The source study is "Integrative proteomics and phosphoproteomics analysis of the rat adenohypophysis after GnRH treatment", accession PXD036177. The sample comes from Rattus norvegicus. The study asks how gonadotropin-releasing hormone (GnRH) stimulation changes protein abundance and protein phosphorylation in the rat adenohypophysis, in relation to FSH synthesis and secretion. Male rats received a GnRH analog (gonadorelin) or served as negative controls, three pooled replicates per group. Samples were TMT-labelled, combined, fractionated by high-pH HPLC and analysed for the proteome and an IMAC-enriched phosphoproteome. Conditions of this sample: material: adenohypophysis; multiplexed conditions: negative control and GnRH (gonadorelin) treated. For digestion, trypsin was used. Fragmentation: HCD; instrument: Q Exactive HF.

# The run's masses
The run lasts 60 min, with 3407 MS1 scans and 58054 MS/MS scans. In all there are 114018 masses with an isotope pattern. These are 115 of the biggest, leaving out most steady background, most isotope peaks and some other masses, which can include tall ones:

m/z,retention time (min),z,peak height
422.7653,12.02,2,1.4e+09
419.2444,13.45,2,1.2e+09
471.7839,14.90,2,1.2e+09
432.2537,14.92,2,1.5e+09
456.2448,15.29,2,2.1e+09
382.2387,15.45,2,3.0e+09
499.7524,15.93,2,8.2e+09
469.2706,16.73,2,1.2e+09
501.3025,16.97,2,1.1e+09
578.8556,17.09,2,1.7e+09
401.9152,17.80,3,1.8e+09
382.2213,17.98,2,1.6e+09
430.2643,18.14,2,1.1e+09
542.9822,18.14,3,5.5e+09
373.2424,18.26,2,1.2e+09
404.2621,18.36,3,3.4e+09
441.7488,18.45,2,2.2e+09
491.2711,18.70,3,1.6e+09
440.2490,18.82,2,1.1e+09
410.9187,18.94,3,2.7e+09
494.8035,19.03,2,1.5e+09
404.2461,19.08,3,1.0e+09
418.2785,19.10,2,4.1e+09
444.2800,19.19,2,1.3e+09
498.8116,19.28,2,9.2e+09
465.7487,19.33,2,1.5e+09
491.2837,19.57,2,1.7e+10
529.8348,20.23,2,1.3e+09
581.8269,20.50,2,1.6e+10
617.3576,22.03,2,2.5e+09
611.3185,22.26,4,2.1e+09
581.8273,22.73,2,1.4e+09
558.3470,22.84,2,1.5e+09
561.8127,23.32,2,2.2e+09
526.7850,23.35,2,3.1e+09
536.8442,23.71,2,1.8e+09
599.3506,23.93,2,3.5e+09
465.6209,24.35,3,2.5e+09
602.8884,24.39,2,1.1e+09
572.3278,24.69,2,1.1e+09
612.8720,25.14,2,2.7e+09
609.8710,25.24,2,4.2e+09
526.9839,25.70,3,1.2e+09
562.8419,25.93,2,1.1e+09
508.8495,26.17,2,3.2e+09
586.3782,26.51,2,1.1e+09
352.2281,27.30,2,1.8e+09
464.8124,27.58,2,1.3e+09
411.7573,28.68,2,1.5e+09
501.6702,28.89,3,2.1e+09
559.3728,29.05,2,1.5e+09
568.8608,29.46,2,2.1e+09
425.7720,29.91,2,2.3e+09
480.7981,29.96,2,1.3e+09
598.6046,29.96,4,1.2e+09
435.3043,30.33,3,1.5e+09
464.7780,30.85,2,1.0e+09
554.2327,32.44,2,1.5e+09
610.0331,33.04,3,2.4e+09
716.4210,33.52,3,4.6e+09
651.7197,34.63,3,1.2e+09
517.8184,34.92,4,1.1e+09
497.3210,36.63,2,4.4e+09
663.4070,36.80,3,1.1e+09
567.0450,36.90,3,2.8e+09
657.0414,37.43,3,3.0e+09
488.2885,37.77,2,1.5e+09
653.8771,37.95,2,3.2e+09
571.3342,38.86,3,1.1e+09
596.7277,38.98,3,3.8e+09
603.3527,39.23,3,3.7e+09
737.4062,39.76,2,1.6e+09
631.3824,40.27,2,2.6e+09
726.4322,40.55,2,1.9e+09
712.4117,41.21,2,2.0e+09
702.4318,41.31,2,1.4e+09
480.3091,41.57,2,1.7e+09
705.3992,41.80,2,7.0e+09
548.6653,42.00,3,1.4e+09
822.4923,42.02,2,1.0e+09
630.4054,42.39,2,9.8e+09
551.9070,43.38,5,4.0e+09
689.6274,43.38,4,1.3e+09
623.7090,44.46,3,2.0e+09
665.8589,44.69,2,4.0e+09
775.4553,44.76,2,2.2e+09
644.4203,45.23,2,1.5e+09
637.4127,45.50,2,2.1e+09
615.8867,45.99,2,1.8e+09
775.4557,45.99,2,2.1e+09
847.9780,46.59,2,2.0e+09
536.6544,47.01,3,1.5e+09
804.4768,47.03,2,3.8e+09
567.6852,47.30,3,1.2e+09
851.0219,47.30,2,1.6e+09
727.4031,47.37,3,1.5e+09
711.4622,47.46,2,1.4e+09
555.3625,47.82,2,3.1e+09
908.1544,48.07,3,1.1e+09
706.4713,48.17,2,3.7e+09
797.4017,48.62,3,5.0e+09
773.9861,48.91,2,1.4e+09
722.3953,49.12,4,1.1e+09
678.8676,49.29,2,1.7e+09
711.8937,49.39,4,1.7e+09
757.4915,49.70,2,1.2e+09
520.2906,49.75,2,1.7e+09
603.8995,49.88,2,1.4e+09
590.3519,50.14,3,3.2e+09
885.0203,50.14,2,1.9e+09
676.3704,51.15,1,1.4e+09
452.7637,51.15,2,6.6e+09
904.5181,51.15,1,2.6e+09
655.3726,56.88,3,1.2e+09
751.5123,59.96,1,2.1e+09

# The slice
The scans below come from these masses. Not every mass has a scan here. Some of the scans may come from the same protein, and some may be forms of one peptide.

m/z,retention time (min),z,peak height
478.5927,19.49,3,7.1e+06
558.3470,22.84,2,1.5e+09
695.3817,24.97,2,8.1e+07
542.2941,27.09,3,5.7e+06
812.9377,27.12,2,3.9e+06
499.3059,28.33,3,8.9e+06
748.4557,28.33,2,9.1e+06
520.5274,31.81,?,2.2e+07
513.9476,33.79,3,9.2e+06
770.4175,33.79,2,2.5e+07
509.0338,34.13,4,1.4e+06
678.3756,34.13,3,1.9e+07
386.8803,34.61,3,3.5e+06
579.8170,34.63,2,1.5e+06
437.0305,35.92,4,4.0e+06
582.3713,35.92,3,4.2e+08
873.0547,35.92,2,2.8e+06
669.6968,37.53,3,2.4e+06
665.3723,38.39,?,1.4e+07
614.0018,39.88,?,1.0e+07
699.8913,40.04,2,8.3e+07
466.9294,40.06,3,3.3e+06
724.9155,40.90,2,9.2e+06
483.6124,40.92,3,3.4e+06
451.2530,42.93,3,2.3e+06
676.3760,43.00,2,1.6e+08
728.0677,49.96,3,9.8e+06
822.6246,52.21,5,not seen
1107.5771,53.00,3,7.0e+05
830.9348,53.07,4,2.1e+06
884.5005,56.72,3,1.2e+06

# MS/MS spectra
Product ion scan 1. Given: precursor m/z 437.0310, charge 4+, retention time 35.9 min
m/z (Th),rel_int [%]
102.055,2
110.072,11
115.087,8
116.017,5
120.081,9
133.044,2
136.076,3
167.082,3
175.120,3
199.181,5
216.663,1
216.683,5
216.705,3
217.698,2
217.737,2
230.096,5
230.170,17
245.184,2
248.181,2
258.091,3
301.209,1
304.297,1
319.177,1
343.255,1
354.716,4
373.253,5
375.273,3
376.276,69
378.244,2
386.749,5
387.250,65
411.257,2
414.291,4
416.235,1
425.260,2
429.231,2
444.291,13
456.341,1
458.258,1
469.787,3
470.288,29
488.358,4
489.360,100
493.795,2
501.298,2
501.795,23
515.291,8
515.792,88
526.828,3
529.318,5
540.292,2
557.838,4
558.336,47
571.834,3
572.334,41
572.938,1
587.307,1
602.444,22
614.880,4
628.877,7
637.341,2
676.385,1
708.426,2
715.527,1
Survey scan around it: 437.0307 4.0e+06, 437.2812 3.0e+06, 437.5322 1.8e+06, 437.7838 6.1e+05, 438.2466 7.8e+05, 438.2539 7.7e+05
Shortlist:
- [+229.1629]-EGK[+229.1629]PC[+57.0215]IIIK[+229.1629]	99%
What each peak is: 102.055 E immonium; 133.044 C(cam) immonium; 230.096 PC[+57.0215]-CO internal; 230.170 intact tag; 245.184 y2++; 258.091 PC[+57.0215] internal; 376.276 y1; 378.244 b3-H2O++; 387.250 b3++; 416.235 b2; 489.360 y2; 515.792 b5++; 572.334 b6++; 602.444 y3; 628.877 b7++; 715.527 y4

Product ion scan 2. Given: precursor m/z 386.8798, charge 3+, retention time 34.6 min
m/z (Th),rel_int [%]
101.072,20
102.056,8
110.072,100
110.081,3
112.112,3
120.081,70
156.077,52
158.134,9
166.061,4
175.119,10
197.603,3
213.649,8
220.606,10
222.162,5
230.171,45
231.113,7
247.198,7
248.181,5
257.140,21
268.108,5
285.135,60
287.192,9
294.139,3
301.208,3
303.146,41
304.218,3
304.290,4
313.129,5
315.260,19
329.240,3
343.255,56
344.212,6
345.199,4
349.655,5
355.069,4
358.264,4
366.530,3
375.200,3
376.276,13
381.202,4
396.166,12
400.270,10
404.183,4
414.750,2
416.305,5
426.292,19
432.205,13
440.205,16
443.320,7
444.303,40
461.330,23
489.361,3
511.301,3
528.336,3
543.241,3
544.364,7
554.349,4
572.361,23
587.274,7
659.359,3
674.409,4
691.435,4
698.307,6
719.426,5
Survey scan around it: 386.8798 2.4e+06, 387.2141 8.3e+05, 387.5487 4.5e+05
Shortlist:
- [+229.1629]-LTQFHFH	99%
What each peak is: 101.072 Q immonium; 110.072 H immonium; 120.081 F immonium; 156.077 y1; 220.606 y3++; 230.171 intact tag; 285.135 y2-H2O; 294.139 y4++; 303.146 y2; 315.260 a1; 343.255 b1; 349.655 y5-NH3++; 381.202 p-NH3+++; 416.305 a2; 426.292 b2-H2O; 432.205 FHF internal; 440.205 y3; 444.303 b2; 544.364 a3; 554.349 b3-H2O; 572.361 b3; 587.274 y4; 691.435 a4; 698.307 y5-NH3; 719.426 b4

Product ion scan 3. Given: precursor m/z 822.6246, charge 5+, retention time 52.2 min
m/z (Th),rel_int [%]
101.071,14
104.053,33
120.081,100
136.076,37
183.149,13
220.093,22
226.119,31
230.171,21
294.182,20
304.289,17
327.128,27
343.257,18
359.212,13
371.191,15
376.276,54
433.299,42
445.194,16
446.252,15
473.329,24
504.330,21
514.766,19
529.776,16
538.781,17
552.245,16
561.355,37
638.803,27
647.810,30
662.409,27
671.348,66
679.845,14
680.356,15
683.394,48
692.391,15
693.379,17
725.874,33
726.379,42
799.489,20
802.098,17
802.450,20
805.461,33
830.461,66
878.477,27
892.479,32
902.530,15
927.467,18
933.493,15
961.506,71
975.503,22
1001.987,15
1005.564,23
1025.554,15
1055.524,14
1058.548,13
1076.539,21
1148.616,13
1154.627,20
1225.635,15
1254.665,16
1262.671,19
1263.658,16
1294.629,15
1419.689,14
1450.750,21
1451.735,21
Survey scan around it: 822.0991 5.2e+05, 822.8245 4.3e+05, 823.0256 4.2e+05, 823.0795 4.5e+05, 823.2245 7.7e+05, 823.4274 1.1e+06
Shortlist:
- [+229.1629]-LPENFMPPVPITSPIMNPGGDPQPQGLQQQPSASGPR	90%
What each peak is: 101.071 Q immonium; 104.053 M immonium; 120.081 F immonium; 230.171 intact tag; 294.182 PPV internal; 327.128 PGGD internal; 343.257 b1; 552.245 PGGDPQ internal; 671.348 y7; 683.394 b4; 725.874 y14++; 726.379 y14++ M+1; 830.461 b5; 927.467 y9; 961.506 b6; 1055.524 y10; 1058.548 b7; 1225.635 y12; 1254.665 b9; 1419.689 y28-NH3++; 1450.750 y14

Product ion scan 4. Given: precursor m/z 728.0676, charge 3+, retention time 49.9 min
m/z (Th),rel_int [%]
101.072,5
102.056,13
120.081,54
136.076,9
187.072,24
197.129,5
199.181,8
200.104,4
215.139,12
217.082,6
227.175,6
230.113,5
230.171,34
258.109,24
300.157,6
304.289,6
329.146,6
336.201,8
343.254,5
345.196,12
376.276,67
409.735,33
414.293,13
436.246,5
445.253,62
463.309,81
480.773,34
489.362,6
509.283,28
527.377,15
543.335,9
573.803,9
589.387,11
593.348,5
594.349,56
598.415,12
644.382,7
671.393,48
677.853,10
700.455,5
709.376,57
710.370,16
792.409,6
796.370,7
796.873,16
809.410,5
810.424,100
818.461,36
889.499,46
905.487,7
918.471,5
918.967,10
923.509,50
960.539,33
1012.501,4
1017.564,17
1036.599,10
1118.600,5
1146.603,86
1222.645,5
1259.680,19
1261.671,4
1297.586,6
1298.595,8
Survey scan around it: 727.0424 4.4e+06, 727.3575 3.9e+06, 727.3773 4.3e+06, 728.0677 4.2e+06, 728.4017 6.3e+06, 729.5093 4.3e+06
Shortlist:
- [+229.1629]-LAEQFAAGEIITDMSK[+229.1629]	99%
What each peak is: 101.072 Q immonium; 102.056 E immonium; 120.081 F immonium; 187.072 GE internal; 197.129 IT-H2O internal; 199.181 II-CO internal; 200.104 AAG internal; 215.139 IT internal; 217.082 TD internal; 227.175 II internal; 230.113 EQ-CO internal; 230.171 intact tag; 258.109 EQ internal; 300.157 GEI internal; 329.146 AEQ internal; 343.254 b1; 376.276 y1; 414.293 b2; 463.309 y2; 543.335 b3; 594.349 y3; 671.393 b4; 709.376 y4; 792.409 y5-H2O; 810.424 y5; 818.461 b5; 889.499 b6; 923.509 y6; 960.539 b7; 1017.564 b8; 1036.599 y7; 1118.600 a9; 1146.603 b9; 1222.645 y9; 1259.680 b10

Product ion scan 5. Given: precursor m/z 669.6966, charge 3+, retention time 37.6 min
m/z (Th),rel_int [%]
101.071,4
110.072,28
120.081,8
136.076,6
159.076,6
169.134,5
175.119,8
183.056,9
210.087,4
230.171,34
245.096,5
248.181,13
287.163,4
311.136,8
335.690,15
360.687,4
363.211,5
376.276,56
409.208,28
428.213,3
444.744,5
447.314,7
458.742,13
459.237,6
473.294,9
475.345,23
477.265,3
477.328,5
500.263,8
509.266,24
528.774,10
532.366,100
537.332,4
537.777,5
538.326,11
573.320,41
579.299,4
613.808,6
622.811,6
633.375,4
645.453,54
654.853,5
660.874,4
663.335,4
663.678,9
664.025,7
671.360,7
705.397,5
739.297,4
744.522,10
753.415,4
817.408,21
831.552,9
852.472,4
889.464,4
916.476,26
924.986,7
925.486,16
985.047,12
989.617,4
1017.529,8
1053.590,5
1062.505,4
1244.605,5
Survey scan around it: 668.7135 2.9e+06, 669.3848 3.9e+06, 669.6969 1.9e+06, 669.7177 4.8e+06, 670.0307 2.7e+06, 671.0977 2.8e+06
Shortlist:
- [+229.1629]-EIVESC[+57.0215]DLK[+229.1629]NWR	60%
What each peak is: 175.119 y1; 230.171 intact tag; 473.294 y5++; 664.025 p-NH3+++; 1062.505 b7

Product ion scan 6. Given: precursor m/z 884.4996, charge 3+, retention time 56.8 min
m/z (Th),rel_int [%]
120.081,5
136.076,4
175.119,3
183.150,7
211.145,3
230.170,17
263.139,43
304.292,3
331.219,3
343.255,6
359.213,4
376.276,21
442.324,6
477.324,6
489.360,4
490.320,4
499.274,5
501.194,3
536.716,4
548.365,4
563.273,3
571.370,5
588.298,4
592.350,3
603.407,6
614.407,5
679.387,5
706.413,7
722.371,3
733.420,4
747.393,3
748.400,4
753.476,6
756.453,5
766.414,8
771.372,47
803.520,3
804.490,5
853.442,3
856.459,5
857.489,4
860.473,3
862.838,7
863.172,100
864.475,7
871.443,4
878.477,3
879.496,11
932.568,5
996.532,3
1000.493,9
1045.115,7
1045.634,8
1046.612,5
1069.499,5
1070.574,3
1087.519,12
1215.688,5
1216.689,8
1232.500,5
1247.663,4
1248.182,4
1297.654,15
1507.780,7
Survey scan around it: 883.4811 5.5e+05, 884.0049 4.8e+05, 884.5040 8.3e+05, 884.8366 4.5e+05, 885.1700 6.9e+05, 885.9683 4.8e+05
Shortlist: unidentified

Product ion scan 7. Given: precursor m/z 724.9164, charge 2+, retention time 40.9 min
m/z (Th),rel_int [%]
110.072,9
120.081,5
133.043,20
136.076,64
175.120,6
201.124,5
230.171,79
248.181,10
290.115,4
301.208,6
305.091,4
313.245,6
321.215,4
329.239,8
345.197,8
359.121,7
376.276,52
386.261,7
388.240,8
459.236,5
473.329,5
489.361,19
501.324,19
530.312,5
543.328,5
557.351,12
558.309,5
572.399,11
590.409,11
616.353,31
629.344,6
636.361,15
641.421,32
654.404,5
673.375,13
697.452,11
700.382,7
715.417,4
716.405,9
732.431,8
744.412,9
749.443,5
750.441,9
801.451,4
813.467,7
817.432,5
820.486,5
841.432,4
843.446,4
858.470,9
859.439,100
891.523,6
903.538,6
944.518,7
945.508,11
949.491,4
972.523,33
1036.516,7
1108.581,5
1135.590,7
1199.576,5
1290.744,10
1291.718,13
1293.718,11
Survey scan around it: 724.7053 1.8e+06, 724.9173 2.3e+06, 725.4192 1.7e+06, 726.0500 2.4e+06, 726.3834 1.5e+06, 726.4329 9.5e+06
Shortlist:
- [+229.1629]-DNVAALMEK[+229.1629]	99%
What each peak is: 230.171 intact tag; 345.197 b1; 376.276 y1; 459.236 b2; 530.312 a3; 558.309 b3; 629.344 b4; 636.361 y3; 700.382 b5; 716.405 p-NH3++; 749.443 y4; 813.467 b6; 820.486 y5; 891.523 y6; 944.518 b7

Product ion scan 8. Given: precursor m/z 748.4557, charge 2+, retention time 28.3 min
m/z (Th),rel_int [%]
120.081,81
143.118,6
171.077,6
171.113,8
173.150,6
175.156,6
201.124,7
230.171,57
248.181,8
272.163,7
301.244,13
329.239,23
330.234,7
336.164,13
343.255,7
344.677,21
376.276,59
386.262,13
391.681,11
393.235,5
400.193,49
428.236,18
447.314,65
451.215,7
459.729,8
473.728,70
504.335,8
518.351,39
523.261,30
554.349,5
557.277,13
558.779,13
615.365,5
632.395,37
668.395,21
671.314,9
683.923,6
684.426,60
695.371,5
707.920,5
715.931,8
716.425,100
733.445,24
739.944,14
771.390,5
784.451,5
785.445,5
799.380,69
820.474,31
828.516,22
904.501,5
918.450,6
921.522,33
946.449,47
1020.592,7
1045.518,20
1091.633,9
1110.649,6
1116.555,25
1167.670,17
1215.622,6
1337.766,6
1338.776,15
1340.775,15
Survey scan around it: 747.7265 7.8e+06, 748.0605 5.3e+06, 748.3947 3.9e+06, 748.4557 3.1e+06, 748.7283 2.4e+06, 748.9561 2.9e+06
Shortlist:
- [+229.1629]-VGPANPNLQK[+229.1629]	99%
What each peak is: 230.171 intact tag; 301.244 a1; 329.239 b1; 376.276 y1; 386.262 b2; 504.335 y2; 554.349 b4; 668.395 b5; 739.944 p-NH3++; 828.516 y5; 1110.649 y8; 1167.670 y9

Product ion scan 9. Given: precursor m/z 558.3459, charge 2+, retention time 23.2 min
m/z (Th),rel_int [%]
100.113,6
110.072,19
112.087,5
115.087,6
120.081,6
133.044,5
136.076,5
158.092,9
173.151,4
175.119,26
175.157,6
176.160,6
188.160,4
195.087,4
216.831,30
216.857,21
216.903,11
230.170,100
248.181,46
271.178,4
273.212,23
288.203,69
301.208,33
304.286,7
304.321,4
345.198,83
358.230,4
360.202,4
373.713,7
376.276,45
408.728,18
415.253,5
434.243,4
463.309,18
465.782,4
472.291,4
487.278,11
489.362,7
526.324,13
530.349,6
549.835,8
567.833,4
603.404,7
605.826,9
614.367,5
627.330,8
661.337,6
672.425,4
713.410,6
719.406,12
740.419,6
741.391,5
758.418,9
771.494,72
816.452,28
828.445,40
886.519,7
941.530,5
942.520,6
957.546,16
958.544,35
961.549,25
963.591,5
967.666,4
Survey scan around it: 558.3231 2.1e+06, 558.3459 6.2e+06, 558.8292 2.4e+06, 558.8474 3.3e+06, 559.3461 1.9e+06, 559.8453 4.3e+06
Shortlist: not identified

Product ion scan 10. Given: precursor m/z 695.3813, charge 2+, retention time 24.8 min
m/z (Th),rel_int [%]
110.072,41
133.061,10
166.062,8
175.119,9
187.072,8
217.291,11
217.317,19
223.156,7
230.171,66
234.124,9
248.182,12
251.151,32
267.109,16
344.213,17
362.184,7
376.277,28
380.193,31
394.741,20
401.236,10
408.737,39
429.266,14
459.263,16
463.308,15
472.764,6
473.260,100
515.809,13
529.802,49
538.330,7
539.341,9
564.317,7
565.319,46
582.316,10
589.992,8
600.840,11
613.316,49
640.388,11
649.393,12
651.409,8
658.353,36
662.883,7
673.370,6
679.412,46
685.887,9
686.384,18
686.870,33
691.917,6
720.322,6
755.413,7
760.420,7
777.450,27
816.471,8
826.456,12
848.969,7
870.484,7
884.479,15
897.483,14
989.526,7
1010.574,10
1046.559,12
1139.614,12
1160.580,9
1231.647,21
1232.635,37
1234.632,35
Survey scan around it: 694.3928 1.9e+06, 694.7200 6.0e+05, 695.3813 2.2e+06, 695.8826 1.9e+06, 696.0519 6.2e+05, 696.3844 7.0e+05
Shortlist:
- [+229.1629]-NGPDQWSK[+229.1629]	99%
What each peak is: 230.171 intact tag; 344.213 b1; 376.277 y1; 401.236 b2; 463.308 y2; 613.316 b4; 649.393 y3; 686.384 p-H2O++; 686.870 p-NH3++; 760.420 y4-NH3; 777.450 y4; 989.526 y6; 1046.559 y7

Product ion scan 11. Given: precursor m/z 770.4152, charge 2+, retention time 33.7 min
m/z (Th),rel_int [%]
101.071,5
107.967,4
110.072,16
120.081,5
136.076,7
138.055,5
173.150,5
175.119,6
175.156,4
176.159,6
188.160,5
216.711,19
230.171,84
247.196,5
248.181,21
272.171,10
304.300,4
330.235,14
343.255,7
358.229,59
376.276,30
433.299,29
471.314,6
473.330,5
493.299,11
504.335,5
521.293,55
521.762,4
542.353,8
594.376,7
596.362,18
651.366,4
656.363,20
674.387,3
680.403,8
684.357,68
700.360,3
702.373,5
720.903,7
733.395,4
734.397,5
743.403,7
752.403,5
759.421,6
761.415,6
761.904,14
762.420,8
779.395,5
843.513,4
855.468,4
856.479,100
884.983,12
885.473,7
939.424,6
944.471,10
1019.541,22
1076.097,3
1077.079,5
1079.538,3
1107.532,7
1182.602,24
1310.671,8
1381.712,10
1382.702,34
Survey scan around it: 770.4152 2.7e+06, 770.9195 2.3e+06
Shortlist:
- [+229.1629]-QYYPYYGK[+229.1629]	99%
What each peak is: 101.071 Q immonium; 136.076 Y immonium; 230.171 intact tag; 330.235 a1; 358.229 b1; 376.276 y1; 433.299 y2; 493.299 a2; 521.293 b2; 596.362 y3; 656.363 a3; 684.357 b3; 759.421 y4; 761.415 p-H2O++; 761.904 p-NH3++; 856.479 y5; 944.471 b5; 1019.541 y6; 1079.538 a6; 1107.532 b6; 1182.602 y7

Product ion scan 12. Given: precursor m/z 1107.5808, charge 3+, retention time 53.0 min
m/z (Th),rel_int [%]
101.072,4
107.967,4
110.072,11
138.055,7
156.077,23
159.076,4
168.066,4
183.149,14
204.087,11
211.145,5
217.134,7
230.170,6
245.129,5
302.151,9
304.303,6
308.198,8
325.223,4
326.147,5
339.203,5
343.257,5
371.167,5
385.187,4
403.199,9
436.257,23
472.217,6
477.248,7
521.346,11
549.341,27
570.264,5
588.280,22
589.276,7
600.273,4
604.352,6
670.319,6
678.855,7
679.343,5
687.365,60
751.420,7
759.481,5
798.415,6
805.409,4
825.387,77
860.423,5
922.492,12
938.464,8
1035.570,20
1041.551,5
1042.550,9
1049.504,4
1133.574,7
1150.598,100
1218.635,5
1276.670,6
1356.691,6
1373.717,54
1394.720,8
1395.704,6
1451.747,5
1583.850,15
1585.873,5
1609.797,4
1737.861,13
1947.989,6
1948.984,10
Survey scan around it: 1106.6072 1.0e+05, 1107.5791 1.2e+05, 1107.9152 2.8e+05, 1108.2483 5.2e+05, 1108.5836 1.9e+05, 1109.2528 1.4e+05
Shortlist:
- [+229.1629]-LSSSFGNLDPFGTGQPLPPLQIPQQTSQH	99%
What each peak is: 101.072 Q immonium; 110.072 H immonium; 156.077 y1; 159.076 GT internal; 183.149 PL-CO internal; 211.145 PL internal; 217.134 PF-CO internal; 230.170 intact tag; 245.129 PF internal; 302.151 PFG internal; 308.198 PLP internal; 339.203 QPL internal; 343.257 b1; 371.167 y3; 403.199 PFGT internal; 436.257 QPLP internal; 472.217 y4; 549.341 PPLQI internal; 588.280 PFGTGQ internal; 600.273 y5; 604.352 b4; 670.319 PQQTSQ internal; 678.855 y12-NH3++; 687.365 y12++; 751.420 b5; 825.387 y7; 922.492 b7; 938.464 y8; 1035.570 b8; 1049.504 y9-NH3; 1133.574 b9-NH3; 1150.598 b9; 1276.670 y11; 1356.691 y12-NH3; 1373.717 y12; 1394.720 b11; 1451.747 b12; 1583.850 y14; 1609.797 b14; 1737.861 b15; 1947.989 b17; 1948.984 b17 M+1

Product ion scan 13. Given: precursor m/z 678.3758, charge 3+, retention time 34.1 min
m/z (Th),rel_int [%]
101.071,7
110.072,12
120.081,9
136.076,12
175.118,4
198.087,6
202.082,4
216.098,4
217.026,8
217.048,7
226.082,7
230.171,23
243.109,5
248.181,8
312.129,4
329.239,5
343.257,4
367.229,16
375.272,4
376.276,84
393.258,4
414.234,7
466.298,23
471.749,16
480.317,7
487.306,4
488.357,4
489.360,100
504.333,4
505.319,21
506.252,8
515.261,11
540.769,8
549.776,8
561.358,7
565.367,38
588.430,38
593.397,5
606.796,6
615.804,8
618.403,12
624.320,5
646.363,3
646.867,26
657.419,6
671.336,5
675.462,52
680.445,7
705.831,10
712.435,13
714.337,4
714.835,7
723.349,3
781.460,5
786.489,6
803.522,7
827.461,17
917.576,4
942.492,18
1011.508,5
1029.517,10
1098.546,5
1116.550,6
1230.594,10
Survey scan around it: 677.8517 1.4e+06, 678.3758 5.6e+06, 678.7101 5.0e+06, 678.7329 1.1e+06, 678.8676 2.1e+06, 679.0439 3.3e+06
Shortlist:
- [+229.1629]-HVVFDDSSNQSVLK[+229.1629]	99%
What each peak is: 101.071 Q immonium; 110.072 H immonium; 120.081 F immonium; 198.087 QS-H2O internal; 202.082 SN internal; 216.098 QS internal; 230.171 intact tag; 243.109 NQ internal; 367.229 b1; 376.276 y1; 393.258 y5-H2O++; 414.234 b5++; 466.298 b2; 471.749 b6++; 489.360 y2; 506.252 b7-H2O++; 515.261 b7++; 549.776 b8-H2O++; 565.367 b3; 588.430 y3; 606.796 b9-H2O++; 615.804 b9++; 675.462 y4; 712.435 b4; 714.337 b11-H2O++; 714.835 b11-NH3++; 723.349 b11++; 786.489 y5-NH3; 803.522 y5; 827.461 b5; 942.492 b6; 1011.508 b7-H2O; 1029.517 b7; 1098.546 b8-H2O; 1116.550 b8; 1230.594 b9

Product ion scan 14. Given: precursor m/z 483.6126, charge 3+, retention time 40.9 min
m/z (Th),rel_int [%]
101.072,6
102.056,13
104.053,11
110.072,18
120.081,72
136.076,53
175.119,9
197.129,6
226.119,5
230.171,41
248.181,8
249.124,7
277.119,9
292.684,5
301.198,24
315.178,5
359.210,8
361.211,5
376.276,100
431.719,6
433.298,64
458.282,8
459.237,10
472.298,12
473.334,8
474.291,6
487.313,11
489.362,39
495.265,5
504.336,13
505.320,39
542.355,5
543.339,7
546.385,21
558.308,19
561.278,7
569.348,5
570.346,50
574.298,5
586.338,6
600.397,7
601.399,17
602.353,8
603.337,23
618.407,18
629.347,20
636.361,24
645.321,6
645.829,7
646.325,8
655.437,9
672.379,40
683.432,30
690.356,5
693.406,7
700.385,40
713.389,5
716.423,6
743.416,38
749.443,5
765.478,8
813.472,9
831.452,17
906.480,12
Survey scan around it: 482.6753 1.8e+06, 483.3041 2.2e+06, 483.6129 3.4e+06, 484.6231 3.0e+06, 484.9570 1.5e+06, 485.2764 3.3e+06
Same neutral mass as scan 7, in a different charge state and at about the same time. The peaks in common include scan 7's b2, b3, b4, b5, b6, y1, y3 and y4.
Shortlist:
- [+229.1629]-DNVAALMEK[+229.1629]	99%
What each peak is: 102.056 E immonium; 104.053 M immonium; 230.171 intact tag; 376.276 y1; 459.237 b2; 487.313 y2-H2O; 505.320 y2; 558.308 b3; 629.347 b4; 636.361 y3; 700.385 b5; 749.443 y4; 813.472 b6

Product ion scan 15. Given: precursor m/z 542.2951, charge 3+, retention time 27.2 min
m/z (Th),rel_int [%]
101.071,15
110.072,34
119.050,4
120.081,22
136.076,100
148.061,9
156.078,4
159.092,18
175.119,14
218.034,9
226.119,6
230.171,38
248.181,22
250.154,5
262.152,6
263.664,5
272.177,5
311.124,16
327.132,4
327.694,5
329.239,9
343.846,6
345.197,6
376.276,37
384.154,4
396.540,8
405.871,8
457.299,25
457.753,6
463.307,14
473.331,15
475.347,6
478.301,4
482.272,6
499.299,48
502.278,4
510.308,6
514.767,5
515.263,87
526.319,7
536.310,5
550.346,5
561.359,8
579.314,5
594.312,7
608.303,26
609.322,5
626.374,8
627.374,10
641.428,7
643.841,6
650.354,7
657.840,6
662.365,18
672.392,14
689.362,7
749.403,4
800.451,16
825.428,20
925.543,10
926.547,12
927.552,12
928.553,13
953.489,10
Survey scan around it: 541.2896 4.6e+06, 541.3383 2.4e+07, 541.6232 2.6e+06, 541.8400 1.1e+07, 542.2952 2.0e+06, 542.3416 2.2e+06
Shortlist:
- [+229.1629]-VQSQQYYPQVR	99%
What each peak is: 101.071 Q immonium; 136.076 Y immonium; 175.119 y1; 230.171 intact tag; 250.154 y4++; 329.239 b1; 457.299 b2; 482.272 y4-NH3; 499.299 y4; 526.319 b3-H2O; 662.365 y5; 672.392 b4; 800.451 b5; 825.428 y6; 953.489 y7

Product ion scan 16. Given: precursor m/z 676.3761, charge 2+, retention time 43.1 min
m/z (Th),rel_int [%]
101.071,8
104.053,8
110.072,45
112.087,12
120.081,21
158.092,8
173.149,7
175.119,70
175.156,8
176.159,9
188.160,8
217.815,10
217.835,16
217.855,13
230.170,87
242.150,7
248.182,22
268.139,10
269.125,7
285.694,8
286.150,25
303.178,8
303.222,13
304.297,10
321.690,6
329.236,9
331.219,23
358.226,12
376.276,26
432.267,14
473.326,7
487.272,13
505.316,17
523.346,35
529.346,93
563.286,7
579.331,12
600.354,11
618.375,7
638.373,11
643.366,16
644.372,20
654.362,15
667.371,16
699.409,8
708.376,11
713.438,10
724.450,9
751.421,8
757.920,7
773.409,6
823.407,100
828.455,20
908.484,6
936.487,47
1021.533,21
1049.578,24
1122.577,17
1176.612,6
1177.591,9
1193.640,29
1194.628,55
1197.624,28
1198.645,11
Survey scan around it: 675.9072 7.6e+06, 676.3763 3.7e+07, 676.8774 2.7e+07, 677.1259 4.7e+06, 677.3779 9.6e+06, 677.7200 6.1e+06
Shortlist:
- [+229.1629]-TTFEDLIQR	99%
What each peak is: 101.071 Q immonium; 112.087 R-NH3 immonium; 120.081 F immonium; 158.092 y1-NH3; 175.119 y1; 230.170 intact tag; 242.150 IQ internal; 286.150 y2-NH3; 303.178 y2; 303.222 a1; 331.219 b1; 432.267 b2; 529.346 y4; 579.331 b3; 644.372 y5; 667.371 p-H2O++; 708.376 b4; 773.409 y6; 823.407 b5; 936.487 b6; 1021.533 y8; 1049.578 b7

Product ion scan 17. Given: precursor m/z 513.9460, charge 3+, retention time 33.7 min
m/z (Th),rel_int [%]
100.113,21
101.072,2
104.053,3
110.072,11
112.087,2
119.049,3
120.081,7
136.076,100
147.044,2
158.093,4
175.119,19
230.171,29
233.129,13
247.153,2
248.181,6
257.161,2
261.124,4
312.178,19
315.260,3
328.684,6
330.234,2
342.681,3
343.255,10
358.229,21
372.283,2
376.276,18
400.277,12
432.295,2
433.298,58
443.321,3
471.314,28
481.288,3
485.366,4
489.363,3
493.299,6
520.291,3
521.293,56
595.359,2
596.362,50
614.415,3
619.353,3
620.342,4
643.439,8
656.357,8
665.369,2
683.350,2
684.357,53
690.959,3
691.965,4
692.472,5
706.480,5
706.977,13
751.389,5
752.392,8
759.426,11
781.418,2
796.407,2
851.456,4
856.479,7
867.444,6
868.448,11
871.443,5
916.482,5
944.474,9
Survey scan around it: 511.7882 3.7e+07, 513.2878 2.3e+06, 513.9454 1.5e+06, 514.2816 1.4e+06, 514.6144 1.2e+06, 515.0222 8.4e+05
Same neutral mass as scan 11, in a different charge state and at about the same time. The peaks in common include that scan's b2, b3, b5, y1, y2, y3, y4 and y5.
Shortlist:
- [+229.1629]-QYYPYYGK[+229.1629]	99%
What each peak is: 101.072 Q immonium; 136.076 Y immonium; 230.171 intact tag; 233.129 YP-CO internal; 261.124 YP internal; 330.234 a1; 358.229 b1; 376.276 y1; 433.298 y2; 493.299 a2; 521.293 b2; 596.362 y3; 656.357 a3; 684.357 b3; 759.426 y4; 856.479 y5; 916.482 a5; 944.474 b5

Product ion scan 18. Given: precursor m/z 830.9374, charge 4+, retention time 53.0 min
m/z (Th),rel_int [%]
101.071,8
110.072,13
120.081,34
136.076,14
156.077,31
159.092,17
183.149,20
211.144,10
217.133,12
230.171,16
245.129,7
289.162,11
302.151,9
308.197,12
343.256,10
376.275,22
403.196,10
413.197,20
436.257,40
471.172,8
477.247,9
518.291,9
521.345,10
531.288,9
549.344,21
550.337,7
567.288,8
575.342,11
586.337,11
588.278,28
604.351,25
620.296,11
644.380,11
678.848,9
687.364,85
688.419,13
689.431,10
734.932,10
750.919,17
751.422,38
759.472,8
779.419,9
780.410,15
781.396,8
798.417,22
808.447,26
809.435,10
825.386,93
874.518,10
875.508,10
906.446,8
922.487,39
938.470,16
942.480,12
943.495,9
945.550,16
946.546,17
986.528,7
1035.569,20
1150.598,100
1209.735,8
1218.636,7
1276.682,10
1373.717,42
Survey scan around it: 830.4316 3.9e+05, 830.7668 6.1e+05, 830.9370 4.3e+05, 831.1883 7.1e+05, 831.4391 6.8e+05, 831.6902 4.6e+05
Same neutral mass as scan 12, at another charge and at about the same time. Recurring here: that scan's b7, b8, b9, y1, y7, y8, y12 and y12++.
Shortlist:
- [+229.1629]-LSSSFGNLDPFGTGQPLPPLQIPQQTSQH	90%
What each peak is: 101.071 Q immonium; 110.072 H immonium; 120.081 F immonium; 156.077 y1; 183.149 PL-CO internal; 211.144 PL internal; 217.133 PF-CO internal; 230.171 intact tag; 245.129 PF internal; 302.151 PFG internal; 308.197 PLP internal; 343.256 b1; 403.196 PFGT internal; 413.197 y7++; 436.257 QPLP internal; 549.344 PPLQI internal; 586.337 b4-H2O; 588.278 PFGTGQ internal; 604.351 b4; 678.848 y12-NH3++; 687.364 y12++; 751.422 b5; 808.447 b6; 825.386 y7; 922.487 b7; 938.470 y8; 1035.569 b8; 1150.598 b9; 1373.717 y12

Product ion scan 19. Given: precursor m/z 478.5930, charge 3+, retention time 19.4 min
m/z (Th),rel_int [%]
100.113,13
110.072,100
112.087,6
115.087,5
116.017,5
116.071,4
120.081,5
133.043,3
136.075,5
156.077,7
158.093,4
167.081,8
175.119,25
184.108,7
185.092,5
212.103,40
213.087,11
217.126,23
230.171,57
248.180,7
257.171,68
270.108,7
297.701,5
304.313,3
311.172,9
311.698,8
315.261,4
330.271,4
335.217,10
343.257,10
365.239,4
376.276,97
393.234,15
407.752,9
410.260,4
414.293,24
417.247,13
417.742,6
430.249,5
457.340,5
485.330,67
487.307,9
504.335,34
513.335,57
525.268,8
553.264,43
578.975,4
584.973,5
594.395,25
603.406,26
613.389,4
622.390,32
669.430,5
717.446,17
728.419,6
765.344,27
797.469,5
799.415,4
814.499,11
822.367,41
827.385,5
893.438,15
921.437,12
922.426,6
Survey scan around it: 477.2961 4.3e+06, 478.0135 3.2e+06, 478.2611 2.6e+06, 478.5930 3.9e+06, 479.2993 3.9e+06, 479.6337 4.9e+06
Shortlist:
- [+229.1629]-YC[+57.0215]PDGVHK[+229.1629]	99%
What each peak is: 110.072 H immonium; 133.043 C(cam) immonium; 136.075 Y immonium; 185.092 PD-CO internal; 213.087 PD internal; 230.171 intact tag; 257.171 y2++; 270.108 PDG internal; 335.217 y4++; 365.239 a1; 376.276 y1; 393.234 b1; 513.335 y2; 525.268 a2; 553.264 b2; 594.395 y3-H2O; 669.430 y4; 765.344 b4; 822.367 b5; 893.438 a6; 921.437 b6

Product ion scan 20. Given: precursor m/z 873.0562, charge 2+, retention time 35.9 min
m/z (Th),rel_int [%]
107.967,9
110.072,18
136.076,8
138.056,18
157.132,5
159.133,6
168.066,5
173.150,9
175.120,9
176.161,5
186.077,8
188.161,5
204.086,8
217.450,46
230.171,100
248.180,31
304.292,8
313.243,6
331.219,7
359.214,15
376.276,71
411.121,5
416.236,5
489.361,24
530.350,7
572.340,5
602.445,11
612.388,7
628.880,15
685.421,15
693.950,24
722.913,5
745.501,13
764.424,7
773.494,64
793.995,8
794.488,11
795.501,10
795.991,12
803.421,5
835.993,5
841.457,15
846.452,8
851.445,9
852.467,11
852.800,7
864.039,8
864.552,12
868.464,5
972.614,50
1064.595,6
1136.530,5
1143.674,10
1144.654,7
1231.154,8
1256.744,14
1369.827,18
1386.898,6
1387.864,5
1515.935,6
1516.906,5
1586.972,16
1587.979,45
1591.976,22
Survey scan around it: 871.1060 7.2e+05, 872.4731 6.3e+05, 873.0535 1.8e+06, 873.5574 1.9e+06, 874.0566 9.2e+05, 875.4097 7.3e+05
The same neutral mass as scan 1, at another charge and at about the same time. Recurring here: scan 1's b2, b6++, b7++, y1, y2 and y3.
Shortlist:
- [+229.1629]-EGK[+229.1629]PC[+57.0215]IIIK[+229.1629]	95%
What each peak is: 230.171 intact tag; 331.219 a1; 359.214 b1; 376.276 y1; 416.236 b2; 489.361 y2; 572.340 b6++; 602.445 y3; 628.880 b7++; 685.421 b8++; 693.950 y8++; 745.501 a3; 773.494 b3; 864.039 p-H2O++; 864.552 p-NH3++; 972.614 y6; 1143.674 b6; 1256.744 b7; 1369.827 b8; 1386.898 y8

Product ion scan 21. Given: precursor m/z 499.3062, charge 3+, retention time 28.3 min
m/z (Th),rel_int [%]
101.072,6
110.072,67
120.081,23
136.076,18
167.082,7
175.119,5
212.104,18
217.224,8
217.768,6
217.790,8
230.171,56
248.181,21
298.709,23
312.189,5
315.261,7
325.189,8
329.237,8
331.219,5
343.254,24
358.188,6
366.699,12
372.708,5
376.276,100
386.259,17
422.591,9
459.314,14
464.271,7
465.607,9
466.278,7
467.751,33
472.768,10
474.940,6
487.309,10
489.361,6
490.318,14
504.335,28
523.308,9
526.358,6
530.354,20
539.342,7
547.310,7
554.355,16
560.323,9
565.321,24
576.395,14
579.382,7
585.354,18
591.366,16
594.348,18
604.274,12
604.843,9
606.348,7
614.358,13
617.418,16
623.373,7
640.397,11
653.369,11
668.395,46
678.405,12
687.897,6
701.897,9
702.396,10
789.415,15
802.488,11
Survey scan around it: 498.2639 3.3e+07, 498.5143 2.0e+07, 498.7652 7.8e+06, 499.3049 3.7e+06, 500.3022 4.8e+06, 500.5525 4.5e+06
The same neutral mass as scan 8, at another charge and at about the same time. The peaks in common include scan 8's b1, b2, b4, b5, y1 and y2.
Shortlist:
- [+229.1629]-VGPANPNLQK[+229.1629]	99%
What each peak is: 101.072 Q immonium; 230.171 intact tag; 325.189 PNL internal; 329.237 b1; 376.276 y1; 386.259 b2; 487.309 y2-NH3; 504.335 y2; 526.358 a4; 547.310 y8-NH3++; 554.355 b4; 617.418 y3; 640.397 a5; 668.395 b5

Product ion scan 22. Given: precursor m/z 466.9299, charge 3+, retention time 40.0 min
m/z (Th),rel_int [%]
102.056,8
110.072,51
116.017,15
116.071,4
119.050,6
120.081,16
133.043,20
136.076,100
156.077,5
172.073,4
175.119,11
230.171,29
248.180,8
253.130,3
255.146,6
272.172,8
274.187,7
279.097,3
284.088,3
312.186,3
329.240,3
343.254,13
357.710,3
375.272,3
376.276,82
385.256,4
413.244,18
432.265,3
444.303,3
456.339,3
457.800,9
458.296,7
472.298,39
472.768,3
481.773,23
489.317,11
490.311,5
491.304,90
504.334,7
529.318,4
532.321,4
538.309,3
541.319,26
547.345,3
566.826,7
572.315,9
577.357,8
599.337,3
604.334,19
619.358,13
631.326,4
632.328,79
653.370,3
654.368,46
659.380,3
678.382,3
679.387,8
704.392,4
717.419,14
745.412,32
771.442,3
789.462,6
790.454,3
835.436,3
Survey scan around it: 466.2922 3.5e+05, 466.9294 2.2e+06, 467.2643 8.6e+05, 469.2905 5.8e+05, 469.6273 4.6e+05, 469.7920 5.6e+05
Shortlist:
- [+229.1629]-LEC[+57.0215]LYDK[+229.1629]	99%
What each peak is: 102.056 E immonium; 133.043 C(cam) immonium; 136.076 Y immonium; 230.171 intact tag; 279.097 YD internal; 343.254 b1; 376.276 y1; 444.303 a2; 472.298 b2; 491.304 y2; 604.334 a3; 632.328 b3; 654.368 y3; 717.419 a4; 745.412 b4

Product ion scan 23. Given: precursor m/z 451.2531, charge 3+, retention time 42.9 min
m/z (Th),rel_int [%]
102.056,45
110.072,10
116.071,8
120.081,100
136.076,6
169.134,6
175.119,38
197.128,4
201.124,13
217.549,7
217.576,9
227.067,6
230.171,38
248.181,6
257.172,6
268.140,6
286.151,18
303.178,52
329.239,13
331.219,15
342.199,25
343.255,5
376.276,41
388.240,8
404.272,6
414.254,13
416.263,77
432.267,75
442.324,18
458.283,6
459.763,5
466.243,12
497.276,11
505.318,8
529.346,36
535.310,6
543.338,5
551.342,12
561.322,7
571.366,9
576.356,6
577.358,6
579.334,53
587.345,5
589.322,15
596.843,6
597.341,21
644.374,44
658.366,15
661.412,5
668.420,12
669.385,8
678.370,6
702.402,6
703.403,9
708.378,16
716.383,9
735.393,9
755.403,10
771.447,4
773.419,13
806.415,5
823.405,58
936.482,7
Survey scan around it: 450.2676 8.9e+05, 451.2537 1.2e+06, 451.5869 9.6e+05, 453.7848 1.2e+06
The same neutral mass as scan 16, at another charge and at about the same time. Recurring here: scan 16's b4, b5, b6, y1, y2, y4, y5 and y6.
Shortlist:
- [+229.1629]-TTFEDLIQR	99%
What each peak is: 102.056 E immonium; 120.081 F immonium; 175.119 y1; 230.171 intact tag; 286.151 y2-NH3; 303.178 y2; 331.219 b1; 404.272 a2; 414.254 b2-H2O; 416.263 y3; 432.267 b2; 529.346 y4; 551.342 a3; 561.322 b3-H2O; 579.334 b3; 644.374 y5; 708.378 b4; 755.403 y6-H2O; 773.419 y6; 823.405 b5; 936.482 b6

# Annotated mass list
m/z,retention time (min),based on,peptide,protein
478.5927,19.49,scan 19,[+229.1629]-YC[+57.0215]PDGVHK[+229.1629],Vrk1
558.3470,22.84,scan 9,unlabelled,-
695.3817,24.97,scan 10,[+229.1629]-NGPDQWSK[+229.1629],Ca1
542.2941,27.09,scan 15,[+229.1629]-VQSQQYYPQVR,Sec31a
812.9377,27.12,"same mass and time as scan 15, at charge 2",[+229.1629]-VQSQQYYPQVR,Sec31a
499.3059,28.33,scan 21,[+229.1629]-VGPANPNLQK[+229.1629],Ca1
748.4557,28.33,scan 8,[+229.1629]-VGPANPNLQK[+229.1629],Ca1
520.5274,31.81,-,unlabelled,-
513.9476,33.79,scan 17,[+229.1629]-QYYPYYGK[+229.1629],Atp1b1
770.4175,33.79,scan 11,[+229.1629]-QYYPYYGK[+229.1629],Atp1b1
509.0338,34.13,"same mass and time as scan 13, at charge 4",[+229.1629]-HVVFDDSSNQSVLK[+229.1629],Ca1
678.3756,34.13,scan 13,[+229.1629]-HVVFDDSSNQSVLK[+229.1629],Ca1
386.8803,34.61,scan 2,[+229.1629]-LTQFHFH,Ca1
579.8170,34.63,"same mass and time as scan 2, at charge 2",[+229.1629]-LTQFHFH,Ca1
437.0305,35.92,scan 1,[+229.1629]-EGK[+229.1629]PC[+57.0215]IIIK[+229.1629],Atp1b1
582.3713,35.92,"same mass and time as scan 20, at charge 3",[+229.1629]-EGK[+229.1629]PC[+57.0215]IIIK[+229.1629],Atp1b1
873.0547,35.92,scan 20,[+229.1629]-EGK[+229.1629]PC[+57.0215]IIIK[+229.1629],Atp1b1
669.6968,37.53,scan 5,[+229.1629]-EIVESC[+57.0215]DLK[+229.1629]NWR (uncertain),"Sec31a, if the peptide is right"
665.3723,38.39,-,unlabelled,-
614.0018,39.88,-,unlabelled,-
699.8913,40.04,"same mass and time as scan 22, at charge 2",[+229.1629]-LEC[+57.0215]LYDK[+229.1629],Sec31a
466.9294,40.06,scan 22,[+229.1629]-LEC[+57.0215]LYDK[+229.1629],Sec31a
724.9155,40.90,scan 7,[+229.1629]-DNVAALMEK[+229.1629],Vrk1
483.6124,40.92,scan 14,[+229.1629]-DNVAALMEK[+229.1629],Vrk1
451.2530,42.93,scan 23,[+229.1629]-TTFEDLIQR,Sec31a
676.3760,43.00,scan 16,[+229.1629]-TTFEDLIQR,Sec31a
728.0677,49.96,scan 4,[+229.1629]-LAEQFAAGEIITDMSK[+229.1629],Vrk1
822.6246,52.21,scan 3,[+229.1629]-LPENFMPPVPITSPIMNPGGDPQPQGLQQQPSASGPR,Sec31a
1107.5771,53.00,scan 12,[+229.1629]-LSSSFGNLDPFGTGQPLPPLQIPQQTSQH,Sec31a
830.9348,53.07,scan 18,[+229.1629]-LSSSFGNLDPFGTGQPLPPLQIPQQTSQH,Sec31a
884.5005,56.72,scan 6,unlabelled,-

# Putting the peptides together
- Scans 1, 11, 17 and 20: 2 peptides of Sodium/potassium-transporting ATPase subunit beta-1 (Atp1b1, P07340). These scans cover residues 171-179 and 242-249 of its 304 residues.
- Scans 2, 8, 10, 13 and 21: 4 peptides of Carbonic anhydrase 1 (Ca1, B0BNN3). These scans cover residues 12-19, 68-81, 91-97 and 151-160 of its 261 residues.
- Scans 3, 12, 15, 16, 18, 22 and 23: 5 peptides of Protein transport protein Sec31A (Sec31a, Q9Z2Q1). These scans cover residues 349-377, 826-836, 1039-1075, 1150-1158 and 1179-1185 of its 1249 residues. Scan 5 may belong here too.
- Scans 4, 7, 14 and 19: 3 peptides of non-specific serine/threonine protein kinase (Vrk1, A0A8I5XW39). These scans cover residues 19-34, 204-211 and 280-288 of its 438 residues.